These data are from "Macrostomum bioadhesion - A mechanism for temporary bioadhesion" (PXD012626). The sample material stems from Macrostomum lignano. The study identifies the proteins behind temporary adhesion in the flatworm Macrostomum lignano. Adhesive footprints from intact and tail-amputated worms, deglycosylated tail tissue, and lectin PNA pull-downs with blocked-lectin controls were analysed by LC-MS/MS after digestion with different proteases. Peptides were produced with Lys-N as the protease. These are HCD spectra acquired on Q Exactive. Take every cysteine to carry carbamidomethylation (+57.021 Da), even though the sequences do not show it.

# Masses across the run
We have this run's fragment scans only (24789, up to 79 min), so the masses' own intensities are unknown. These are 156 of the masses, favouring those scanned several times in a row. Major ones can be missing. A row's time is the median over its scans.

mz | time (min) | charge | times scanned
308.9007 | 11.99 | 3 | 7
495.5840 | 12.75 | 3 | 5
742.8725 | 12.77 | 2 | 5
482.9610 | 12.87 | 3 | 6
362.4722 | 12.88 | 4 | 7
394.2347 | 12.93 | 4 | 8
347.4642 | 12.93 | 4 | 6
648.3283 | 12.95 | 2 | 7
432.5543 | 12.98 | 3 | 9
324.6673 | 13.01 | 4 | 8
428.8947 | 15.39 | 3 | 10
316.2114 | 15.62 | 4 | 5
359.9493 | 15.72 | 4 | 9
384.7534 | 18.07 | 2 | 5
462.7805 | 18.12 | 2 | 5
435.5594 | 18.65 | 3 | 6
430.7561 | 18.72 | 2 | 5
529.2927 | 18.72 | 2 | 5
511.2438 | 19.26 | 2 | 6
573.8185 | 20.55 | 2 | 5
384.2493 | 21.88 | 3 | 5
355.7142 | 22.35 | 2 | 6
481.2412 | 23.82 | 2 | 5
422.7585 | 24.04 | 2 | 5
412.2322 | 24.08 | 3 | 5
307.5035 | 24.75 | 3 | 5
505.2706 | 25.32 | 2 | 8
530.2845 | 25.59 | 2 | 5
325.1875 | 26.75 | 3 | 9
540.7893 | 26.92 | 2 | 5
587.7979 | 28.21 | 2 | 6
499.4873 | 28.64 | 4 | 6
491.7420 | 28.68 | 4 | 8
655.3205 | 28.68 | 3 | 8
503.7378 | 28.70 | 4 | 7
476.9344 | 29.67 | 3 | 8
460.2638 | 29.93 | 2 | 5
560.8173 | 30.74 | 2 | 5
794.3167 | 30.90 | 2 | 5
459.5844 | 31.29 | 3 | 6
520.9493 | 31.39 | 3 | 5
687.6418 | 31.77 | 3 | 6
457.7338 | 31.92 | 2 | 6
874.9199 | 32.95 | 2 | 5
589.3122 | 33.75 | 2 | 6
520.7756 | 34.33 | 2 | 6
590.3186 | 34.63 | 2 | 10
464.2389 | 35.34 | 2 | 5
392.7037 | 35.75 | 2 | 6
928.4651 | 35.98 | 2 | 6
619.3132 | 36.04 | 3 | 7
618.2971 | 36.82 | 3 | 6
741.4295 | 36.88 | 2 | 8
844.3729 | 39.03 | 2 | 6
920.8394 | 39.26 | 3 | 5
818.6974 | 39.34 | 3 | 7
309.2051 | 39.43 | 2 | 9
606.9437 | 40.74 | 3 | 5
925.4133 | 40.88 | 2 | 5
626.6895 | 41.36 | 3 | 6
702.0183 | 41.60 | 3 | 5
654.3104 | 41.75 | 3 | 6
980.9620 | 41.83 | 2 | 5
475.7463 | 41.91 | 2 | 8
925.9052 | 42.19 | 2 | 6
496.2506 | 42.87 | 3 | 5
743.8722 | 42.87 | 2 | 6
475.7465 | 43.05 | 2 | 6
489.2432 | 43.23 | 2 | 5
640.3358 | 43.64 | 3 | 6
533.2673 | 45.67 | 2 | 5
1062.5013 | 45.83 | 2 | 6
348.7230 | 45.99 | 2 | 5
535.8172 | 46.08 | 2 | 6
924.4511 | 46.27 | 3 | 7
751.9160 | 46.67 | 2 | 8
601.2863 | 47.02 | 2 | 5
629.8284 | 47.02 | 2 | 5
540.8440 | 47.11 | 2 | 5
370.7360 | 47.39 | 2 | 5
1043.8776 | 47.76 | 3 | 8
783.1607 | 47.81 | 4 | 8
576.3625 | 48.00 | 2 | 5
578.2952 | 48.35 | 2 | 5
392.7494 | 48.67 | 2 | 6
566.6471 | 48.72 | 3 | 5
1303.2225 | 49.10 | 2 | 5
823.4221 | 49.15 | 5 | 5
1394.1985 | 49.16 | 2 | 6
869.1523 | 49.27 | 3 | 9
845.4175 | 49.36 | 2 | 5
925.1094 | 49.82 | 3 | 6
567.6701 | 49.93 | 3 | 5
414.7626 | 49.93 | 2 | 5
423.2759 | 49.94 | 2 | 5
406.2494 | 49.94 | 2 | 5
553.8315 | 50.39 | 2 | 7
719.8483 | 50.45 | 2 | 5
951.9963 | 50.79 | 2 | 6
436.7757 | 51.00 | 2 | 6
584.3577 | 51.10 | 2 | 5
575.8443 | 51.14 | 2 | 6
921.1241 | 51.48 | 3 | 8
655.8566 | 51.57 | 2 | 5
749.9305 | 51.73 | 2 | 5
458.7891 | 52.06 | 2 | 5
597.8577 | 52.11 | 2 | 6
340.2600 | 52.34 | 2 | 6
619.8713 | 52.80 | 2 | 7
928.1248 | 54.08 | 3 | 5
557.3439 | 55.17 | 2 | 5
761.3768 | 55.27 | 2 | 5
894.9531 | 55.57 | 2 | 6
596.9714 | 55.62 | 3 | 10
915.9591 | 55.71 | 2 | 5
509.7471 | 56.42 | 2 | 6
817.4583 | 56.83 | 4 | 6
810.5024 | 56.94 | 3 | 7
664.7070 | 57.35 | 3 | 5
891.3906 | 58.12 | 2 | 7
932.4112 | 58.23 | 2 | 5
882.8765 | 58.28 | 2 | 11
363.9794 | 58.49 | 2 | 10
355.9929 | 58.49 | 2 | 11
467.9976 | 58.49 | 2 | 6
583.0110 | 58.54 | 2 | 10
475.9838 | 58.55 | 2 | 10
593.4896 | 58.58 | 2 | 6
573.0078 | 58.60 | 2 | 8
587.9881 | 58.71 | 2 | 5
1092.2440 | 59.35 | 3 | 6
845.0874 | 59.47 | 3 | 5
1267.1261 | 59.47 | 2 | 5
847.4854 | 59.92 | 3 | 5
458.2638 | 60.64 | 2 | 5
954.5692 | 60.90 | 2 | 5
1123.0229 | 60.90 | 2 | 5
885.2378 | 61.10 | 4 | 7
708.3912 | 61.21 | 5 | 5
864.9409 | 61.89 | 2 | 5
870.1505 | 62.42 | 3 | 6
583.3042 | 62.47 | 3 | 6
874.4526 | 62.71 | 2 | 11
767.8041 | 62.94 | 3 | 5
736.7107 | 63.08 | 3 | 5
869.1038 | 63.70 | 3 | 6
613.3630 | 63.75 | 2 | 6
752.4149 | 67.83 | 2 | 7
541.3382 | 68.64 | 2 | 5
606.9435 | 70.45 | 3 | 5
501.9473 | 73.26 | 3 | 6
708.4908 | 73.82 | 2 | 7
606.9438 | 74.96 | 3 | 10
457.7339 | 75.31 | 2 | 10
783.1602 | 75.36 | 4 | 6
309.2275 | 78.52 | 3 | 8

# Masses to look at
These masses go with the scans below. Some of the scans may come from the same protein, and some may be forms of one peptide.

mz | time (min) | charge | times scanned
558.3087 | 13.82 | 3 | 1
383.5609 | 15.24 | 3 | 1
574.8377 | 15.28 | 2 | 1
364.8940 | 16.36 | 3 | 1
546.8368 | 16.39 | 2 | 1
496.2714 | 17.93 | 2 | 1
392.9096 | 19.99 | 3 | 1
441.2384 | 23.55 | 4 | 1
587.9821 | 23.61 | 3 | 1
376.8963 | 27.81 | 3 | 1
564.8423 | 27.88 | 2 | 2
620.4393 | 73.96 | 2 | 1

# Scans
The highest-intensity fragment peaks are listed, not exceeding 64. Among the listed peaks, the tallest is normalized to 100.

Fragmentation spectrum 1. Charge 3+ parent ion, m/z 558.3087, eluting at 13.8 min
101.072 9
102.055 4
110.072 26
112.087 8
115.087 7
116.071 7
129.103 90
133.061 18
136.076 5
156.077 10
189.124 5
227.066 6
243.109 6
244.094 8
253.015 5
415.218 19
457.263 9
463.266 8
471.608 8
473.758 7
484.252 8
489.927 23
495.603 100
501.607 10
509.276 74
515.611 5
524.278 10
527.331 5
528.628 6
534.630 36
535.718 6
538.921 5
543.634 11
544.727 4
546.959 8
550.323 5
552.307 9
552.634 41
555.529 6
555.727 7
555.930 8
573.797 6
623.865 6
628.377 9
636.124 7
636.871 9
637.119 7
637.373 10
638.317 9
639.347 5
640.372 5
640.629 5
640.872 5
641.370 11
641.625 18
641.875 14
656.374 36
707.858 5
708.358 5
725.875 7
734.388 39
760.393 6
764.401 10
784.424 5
Proposed peptides:
- KIREETRQTRADVA, probability 90%
From: Laminin EGF-like domain-containing protein (BOX15_Mlig004913g1, A0A267FCL6)
Peak annotations:
ion	m/z
y9++	509.276
prec-NH3+++	552.634
b12-NH3++	734.388
b5	656.374
y13-NH3++	764.401
imm Q	101.072
a5	628.377
prec-H2O+++	552.307
y11++	638.317
b7++	457.263
imm R-NH3	112.087
y10++	573.797
y7	760.393
b4	527.331
y2	189.124
y12-NH3++ iso1	708.358
y12-NH3++	707.858
y13+++	515.611
b5-NH3	639.347
imm E	102.055

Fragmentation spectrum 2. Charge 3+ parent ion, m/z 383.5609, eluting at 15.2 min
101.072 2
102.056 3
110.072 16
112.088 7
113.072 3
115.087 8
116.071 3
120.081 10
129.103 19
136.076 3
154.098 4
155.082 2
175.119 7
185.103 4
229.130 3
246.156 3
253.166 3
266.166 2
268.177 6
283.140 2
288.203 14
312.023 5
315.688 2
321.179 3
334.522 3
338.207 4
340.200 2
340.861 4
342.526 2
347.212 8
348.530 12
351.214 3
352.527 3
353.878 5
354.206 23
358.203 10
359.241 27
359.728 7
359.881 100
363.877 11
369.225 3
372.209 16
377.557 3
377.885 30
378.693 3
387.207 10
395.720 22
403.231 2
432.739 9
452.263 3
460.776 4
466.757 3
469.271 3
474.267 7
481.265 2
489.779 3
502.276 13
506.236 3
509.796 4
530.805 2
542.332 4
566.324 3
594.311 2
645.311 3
Proposed peptides:
- KRFSRDLRA, probability 99%
From: Uncharacterized protein (BOX15_Mlig014543g2, A0A267E4I6)
Peak annotations:
ion	m/z
prec-NH3+++	377.885
y3	359.241
b6++	395.720
b4-NH3	502.276
b6-NH3++	387.207
imm F	120.081
y7++	432.739
imm R-NH3	112.088
y4	474.267
b2-NH3	268.177
b5++	338.207
y8+++	340.861
prec-H2O+++	377.557
b7++	452.263
y2	246.156
y2-NH3	229.130
internal-FSRD	506.236
y5++	315.688

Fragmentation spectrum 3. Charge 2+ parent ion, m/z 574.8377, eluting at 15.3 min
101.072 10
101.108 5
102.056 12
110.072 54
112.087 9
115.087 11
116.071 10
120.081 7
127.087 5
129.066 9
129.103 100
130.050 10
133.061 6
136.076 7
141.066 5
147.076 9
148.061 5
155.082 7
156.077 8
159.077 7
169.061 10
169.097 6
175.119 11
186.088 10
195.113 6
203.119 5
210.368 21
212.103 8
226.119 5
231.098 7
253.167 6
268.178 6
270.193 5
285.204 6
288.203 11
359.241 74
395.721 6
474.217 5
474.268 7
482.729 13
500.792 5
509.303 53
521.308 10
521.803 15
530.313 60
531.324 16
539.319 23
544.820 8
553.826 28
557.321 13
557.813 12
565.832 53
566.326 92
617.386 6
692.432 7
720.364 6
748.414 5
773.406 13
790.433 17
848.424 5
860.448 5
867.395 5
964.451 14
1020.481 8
The same neutral mass as scan 2, at another charge and at about the same time. The peaks in common include that scan's b6++, y3 and y4.
Proposed peptides:
- KRFSRDLRA, probability 99%
From: Uncharacterized protein (BOX15_Mlig014543g2, A0A267E4I6)
Peak annotations:
ion	m/z
prec-NH3++	566.326
y3	359.241
b8++	530.313
prec-H2O++	565.832
b6	790.433
b8-NH3++	521.803
b6-NH3	773.406
b8-H2O++	521.308
imm R-NH3	112.087
imm F	120.081
y4	474.268
b2-NH3	268.178
b6++	395.721
b2	285.204
a1	101.108

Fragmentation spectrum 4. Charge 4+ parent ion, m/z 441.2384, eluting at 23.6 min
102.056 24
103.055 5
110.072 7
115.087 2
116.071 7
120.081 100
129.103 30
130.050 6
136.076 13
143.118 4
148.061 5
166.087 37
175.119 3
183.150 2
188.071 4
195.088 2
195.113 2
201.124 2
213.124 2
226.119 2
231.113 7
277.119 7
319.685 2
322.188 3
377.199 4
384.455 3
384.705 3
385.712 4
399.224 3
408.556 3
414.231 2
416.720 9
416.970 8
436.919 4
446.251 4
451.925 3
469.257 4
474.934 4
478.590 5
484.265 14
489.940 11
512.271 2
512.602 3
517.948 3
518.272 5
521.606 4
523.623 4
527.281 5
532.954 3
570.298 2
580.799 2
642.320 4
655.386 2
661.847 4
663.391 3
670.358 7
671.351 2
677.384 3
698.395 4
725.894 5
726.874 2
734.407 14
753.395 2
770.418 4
Proposed peptides:
- KQRLEDKGRELNEF, probability 99%
From: Prefoldin subunit 2 (BOX15_Mlig000929g2, A0A267GCQ8)
Peak annotations:
ion	m/z
imm F	120.081
y1	166.087
imm E	102.056
b12++	734.407
b12+++	489.940
y2-H2O	277.119
b12-NH3++	725.894
b6	770.418
b6-NH3++	377.199
b6++	385.712
b13+++	532.954
b11++	677.384
b11+++	451.925
y12++	753.395
b5	655.386
b5-NH3++	319.685
b10+++	414.231

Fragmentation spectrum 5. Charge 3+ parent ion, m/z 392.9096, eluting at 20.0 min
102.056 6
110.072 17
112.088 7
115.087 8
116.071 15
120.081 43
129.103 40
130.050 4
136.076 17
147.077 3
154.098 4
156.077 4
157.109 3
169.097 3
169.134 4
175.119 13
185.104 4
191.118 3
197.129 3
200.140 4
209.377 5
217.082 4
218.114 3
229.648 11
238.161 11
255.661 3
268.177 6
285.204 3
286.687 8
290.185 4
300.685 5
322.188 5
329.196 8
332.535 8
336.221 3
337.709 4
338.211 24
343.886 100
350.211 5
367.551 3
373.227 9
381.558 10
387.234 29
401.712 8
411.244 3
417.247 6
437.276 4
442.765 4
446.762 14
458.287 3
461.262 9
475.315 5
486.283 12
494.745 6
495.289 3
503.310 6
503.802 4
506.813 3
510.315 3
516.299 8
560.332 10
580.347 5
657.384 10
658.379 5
Proposed peptides:
- KRAFPVRRF, probability 99%
From: Uncharacterized protein (BOX15_Mlig014543g2, A0A267E4I6)
Peak annotations:
ion	m/z
imm F	120.081
prec-NH3+++	387.234
y7++	446.762
b4-NH3	486.283
y4-NH3	560.332
y5-NH3	657.384
y3-NH3	461.262
y5-NH3++	329.196
y8-NH3++	516.299
imm R-NH3	112.088
b4	503.310
b2-NH3	268.177
a4	475.315
b5++	300.685
y8+++	350.211
y2	322.188
y5++	337.709
b2	285.204
y6++	411.244

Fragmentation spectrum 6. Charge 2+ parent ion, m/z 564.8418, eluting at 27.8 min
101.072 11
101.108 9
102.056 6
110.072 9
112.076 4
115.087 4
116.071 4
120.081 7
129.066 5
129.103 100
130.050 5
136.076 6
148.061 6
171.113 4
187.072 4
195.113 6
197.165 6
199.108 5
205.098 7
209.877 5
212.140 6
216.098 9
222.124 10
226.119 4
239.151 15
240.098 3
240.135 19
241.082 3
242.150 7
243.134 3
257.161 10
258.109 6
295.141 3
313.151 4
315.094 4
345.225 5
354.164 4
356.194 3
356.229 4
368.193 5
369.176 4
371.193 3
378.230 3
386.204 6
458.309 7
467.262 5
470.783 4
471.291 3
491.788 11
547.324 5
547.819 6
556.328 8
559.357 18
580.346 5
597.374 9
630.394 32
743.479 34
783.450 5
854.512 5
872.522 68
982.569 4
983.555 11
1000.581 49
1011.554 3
Proposed peptides:
- KQELATLRVA, probability 99%
From: Uncharacterized protein (BOX15_Mlig014543g2, A0A267E4I6)
Peak annotations:
ion	m/z
y8	872.522
y9	1000.581
y7	743.479
y6	630.394
b2-NH3	240.135
y5	559.357
b2-H2O	239.151
imm Q	101.072
y9-H2O++	491.788
y9-NH3	983.555
b2	257.161
a1	101.108
prec-NH3++	556.328
y4	458.309
internal-QE	258.109
imm E	102.056
b3	386.204
y8-H2O	854.512
y3	345.225
b3-H2O	368.193
b8++	470.783
b3-NH3	369.176
y2-H2O	171.113
y9-H2O	982.569
internal-EL	243.134
internal-QE-H2O	240.098
internal-QEL	371.193

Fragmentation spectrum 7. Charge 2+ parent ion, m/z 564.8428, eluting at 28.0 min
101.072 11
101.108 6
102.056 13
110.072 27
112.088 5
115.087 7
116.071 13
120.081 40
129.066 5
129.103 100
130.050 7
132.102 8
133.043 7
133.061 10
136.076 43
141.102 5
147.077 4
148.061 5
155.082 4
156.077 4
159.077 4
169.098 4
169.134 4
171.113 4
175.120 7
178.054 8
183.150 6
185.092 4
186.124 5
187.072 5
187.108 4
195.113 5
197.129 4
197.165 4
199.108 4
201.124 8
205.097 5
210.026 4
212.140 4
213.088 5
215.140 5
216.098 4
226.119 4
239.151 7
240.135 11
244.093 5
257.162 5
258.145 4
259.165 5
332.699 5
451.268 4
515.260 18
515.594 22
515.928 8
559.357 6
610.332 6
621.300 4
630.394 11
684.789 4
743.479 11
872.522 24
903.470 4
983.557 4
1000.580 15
Same precursor as scan 6 and at about the same time. The peaks in common include scan 6's b2, y5, y6, y7, y8 and y9.
Proposed peptides:
- KQELATLRVA, probability 99%
From: Uncharacterized protein (BOX15_Mlig014543g2, A0A267E4I6)
Peak annotations:
ion	m/z
y8	872.522
y9	1000.580
imm E	102.056
y6	630.394
imm Q	101.072
y7	743.479
b2-NH3	240.135
b2-H2O	239.151
a1	101.108
y5	559.357
imm R-NH3	112.088
b2	257.162
y2-H2O	171.113
y9-NH3	983.557

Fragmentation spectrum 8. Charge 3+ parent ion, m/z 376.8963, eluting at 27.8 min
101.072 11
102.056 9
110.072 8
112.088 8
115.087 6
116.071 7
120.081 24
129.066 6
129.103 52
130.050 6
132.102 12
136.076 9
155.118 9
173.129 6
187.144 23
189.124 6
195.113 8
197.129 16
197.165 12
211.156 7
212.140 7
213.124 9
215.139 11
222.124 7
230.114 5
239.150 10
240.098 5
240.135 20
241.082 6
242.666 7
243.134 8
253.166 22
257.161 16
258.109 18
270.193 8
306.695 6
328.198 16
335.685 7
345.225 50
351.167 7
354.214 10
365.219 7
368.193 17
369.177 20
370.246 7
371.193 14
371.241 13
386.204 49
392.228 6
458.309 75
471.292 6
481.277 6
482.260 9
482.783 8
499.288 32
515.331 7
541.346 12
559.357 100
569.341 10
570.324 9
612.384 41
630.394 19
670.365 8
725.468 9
Same neutral mass as scan 6, at another charge and at about the same time. Recurring here: that scan's b2, b3, y3, y4, y5 and y6.
Proposed peptides:
- KQELATLRVA, probability 99%
From: Uncharacterized protein (BOX15_Mlig014543g2, A0A267E4I6)
Peak annotations:
ion	m/z
y5	559.357
y4	458.309
y3	345.225
b3	386.204
y6-H2O	612.384
b4	499.288
internal-TL-CO	187.144
b3-NH3	369.177
b2-NH3	240.135
y6	630.394
internal-QE	258.109
b3-H2O	368.193
y3-NH3	328.198
internal-TL-H2O	197.129
b2	257.161
internal-QEL	371.193
internal-TLR	371.241
y5-H2O	541.346
internal-TL	215.139
imm Q	101.072
b2-H2O	239.150
b4-NH3	482.260
imm E	102.056
b5	570.324
y7-H2O	725.468
internal-LR	270.193
imm R-NH3	112.088
internal-EL	243.134
y2	189.124
b4-H2O	481.277
a4	471.292
y6-H2O++	306.695
internal-QE-CO	230.114
internal-QE-H2O	240.098

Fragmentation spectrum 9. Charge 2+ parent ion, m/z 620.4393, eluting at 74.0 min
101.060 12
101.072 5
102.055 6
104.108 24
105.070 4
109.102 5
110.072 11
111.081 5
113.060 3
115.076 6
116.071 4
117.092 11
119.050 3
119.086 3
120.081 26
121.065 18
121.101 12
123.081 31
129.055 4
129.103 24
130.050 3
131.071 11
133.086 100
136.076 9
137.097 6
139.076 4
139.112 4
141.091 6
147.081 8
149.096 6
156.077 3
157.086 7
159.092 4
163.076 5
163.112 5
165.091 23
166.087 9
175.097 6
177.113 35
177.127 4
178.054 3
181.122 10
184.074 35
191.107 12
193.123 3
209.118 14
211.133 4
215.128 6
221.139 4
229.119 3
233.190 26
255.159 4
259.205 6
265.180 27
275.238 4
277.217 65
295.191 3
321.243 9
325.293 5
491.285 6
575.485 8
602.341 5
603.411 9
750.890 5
Proposed peptides: unassigned

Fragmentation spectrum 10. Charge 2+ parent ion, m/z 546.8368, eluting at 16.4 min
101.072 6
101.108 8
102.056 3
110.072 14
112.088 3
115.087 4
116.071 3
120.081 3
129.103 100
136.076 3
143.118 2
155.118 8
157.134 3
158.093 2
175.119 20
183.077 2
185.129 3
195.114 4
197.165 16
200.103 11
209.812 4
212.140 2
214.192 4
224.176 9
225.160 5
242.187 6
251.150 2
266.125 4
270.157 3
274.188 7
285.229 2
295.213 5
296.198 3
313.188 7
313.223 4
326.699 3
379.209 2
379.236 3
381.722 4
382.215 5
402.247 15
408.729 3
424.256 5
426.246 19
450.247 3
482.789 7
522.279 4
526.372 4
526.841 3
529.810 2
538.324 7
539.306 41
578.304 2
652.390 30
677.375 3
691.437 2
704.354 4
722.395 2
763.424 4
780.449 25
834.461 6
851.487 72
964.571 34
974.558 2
Proposed peptides:
- KLAQIHQVR, probability 99%
From: Uncharacterized protein (BOX15_Mlig014543g2, A0A267E4I6)
Peak annotations:
ion	m/z
y7	851.487
y4	539.306
y8	964.571
y5	652.390
y6	780.449
y1	175.119
y7++	426.246
y3	402.247
imm H	110.072
internal-AQ	200.103
b2-H2O	224.176
a1	101.108
y2	274.188
internal-LAQ	313.188
prec-NH3++	538.324
y8++	482.789
b2	242.187
y7-NH3	834.461
imm Q	101.072
y6-NH3++	382.215
b2-NH3	225.160
b3-H2O	295.213
b4-NH3	424.256
y4-NH3	522.279
b3	313.223
y6-NH3	763.424
internal-HQ	266.125
a2	214.192
y5++	326.699
internal-LA	185.129
y4++	270.157
internal-LA-CO	157.134
imm R-NH3	112.088
internal-AQIH	450.247
b3-NH3	296.198
internal-QIH	379.209
b4-H2O++	212.140
a3	285.229
y1-NH3	158.093
internal-IH	251.150

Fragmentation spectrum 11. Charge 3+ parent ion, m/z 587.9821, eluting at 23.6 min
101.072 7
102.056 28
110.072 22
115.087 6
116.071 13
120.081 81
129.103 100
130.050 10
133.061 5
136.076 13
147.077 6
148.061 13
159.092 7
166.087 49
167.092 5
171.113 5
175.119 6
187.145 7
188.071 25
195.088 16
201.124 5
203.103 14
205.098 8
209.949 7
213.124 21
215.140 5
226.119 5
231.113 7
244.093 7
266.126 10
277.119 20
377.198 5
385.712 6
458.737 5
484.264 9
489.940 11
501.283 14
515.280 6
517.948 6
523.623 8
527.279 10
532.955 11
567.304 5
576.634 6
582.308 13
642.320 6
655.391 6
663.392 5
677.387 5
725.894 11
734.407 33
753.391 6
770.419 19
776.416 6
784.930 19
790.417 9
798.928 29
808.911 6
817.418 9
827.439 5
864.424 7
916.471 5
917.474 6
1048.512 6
Same neutral mass as scan 4, at another charge and at about the same time. The peaks in common include that scan's b5, b6, b6++, b11++, b12++, y1 and y12++.
Proposed peptides:
- KQRLEDKGRELNEF, probability 99%
From: Prefoldin subunit 2 (BOX15_Mlig000929g2, A0A267GCQ8)
Peak annotations:
ion	m/z
imm F	120.081
y1	166.087
b12++	734.407
b13++	798.928
imm E	102.056
y2-H2O	277.119
b6	770.419
prec-NH3+++	582.308
b12-NH3++	725.894
b13-NH3++	790.417
y13++	817.418
y7	864.424
imm Q	101.072
y13-NH3++	808.911
b5	655.391
y12++	753.391
b6++	385.712
b11++	677.387
b6-NH3++	377.198
y1 iso1	167.092

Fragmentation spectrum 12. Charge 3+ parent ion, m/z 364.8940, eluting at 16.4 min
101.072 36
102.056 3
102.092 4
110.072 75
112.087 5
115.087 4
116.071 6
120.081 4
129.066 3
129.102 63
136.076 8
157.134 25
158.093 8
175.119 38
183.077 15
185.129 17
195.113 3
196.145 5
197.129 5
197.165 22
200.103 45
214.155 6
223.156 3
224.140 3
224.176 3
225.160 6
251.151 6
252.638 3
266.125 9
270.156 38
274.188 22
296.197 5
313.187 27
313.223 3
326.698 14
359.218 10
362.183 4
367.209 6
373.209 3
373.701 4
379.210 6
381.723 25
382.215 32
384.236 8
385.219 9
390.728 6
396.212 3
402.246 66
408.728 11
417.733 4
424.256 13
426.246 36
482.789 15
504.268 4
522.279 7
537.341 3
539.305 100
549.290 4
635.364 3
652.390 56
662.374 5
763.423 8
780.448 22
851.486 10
Same neutral mass as scan 10, in a different charge state and at about the same time. Recurring here: that scan's y4, y4++, y5, y5++, y6, y7, y7++ and y8++.
Proposed peptides:
- KLAQIHQVR, probability 99%
From: Uncharacterized protein (BOX15_Mlig014543g2, A0A267E4I6)
Peak annotations:
ion	m/z
y4	539.305
imm H	110.072
y3	402.246
y5	652.390
internal-AQ	200.103
y1	175.119
y4++	270.156
y7++	426.246
imm Q	101.072
y6-NH3++	382.215
internal-LAQ	313.187
internal-LA-CO	157.134
y6	780.448
y2	274.188
internal-LA	185.129
y8++	482.789
y5++	326.698
b4-NH3	424.256
prec-NH3+++	359.218
y7	851.486
y3-NH3	385.219
internal-HQ	266.125
y3-H2O	384.236
y1-NH3	158.093
y6-NH3	763.423
y4-NH3	522.279
b2-NH3	225.160
internal-QIH	379.210
y6++	390.728
internal-IH	251.151
imm R-NH3	112.087
b3-NH3	296.197
y7-NH3++	417.733
b2-H2O	224.176
y5-NH3	635.364
internal-IH-CO	223.156
b3	313.223
b5-NH3	537.341

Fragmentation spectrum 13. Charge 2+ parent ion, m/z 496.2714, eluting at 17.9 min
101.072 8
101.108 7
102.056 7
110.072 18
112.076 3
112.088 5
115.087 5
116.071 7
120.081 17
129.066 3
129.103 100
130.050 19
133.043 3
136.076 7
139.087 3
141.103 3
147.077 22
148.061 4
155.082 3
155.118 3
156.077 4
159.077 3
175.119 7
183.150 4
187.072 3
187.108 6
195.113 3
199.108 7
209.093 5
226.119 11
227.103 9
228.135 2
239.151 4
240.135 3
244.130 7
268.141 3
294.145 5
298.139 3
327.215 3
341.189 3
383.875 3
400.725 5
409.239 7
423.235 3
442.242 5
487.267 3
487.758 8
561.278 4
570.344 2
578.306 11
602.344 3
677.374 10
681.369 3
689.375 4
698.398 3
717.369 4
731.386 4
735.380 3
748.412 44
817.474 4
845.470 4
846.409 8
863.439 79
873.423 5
Proposed peptides:
- KDAVRQFQ, probability 99%
From: Uncharacterized protein (BOX15_Mlig014543g2, A0A267E4I6)
Peak annotations:
ion	m/z
y7	863.439
y6	748.412
y1	147.077
y1-NH3	130.050
imm F	120.081
b2-H2O	226.119
y4	578.306
y5	677.374
b2-NH3	227.103
y7-NH3	846.409
prec-NH3++	487.758
imm Q	101.072
a1	101.108
b4-NH3++	199.108
b2	244.130
imm R-NH3	112.088
y2	294.145
internal-DAVR	442.242
y4-NH3	561.278
y6-NH3	731.386
a7	817.474
b7	845.470
y1-H2O	129.066
internal-DA	187.072
b7++	423.235
b6-NH3++	341.189
b3-NH3	298.139
internal-DA-CO	159.077
internal-AVR	327.215
prec-H2O++	487.267
b6-NH3	681.369
b6	698.398

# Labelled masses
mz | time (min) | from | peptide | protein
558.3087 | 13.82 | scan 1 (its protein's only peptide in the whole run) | KIREETRQTRADVA | Laminin EGF-like domain-containing protein (A0A267FCL6) (rests on one peptide)
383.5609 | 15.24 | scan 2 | KRFSRDLRA | Uncharacterized protein (A0A267E4I6)
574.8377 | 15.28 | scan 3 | KRFSRDLRA | Uncharacterized protein (A0A267E4I6)
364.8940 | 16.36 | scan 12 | KLAQIHQVR | Uncharacterized protein (A0A267E4I6)
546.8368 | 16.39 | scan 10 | KLAQIHQVR | Uncharacterized protein (A0A267E4I6)
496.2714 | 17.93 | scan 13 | KDAVRQFQ | Uncharacterized protein (A0A267E4I6)
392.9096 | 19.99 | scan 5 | KRAFPVRRF | Uncharacterized protein (A0A267E4I6)
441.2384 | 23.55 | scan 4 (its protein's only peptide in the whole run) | KQRLEDKGRELNEF | Prefoldin subunit 2 (A0A267GCQ8) (rests on one peptide)
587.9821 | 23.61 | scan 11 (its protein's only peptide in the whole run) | KQRLEDKGRELNEF | Prefoldin subunit 2 (A0A267GCQ8) (rests on one peptide)
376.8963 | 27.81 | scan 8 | KQELATLRVA | Uncharacterized protein (A0A267E4I6)
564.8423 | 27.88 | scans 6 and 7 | KQELATLRVA | Uncharacterized protein (A0A267E4I6)
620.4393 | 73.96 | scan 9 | not assigned | -

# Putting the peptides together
- Scans 2, 3, 5, 6, 7, 8, 10, 12 and 13: 5 peptides of Uncharacterized protein (BOX15_Mlig014543g2, A0A267E4I6). These scans cover residues 27-36, 45-53, 68-75, 80-88 and 114-122 of its 126 residues.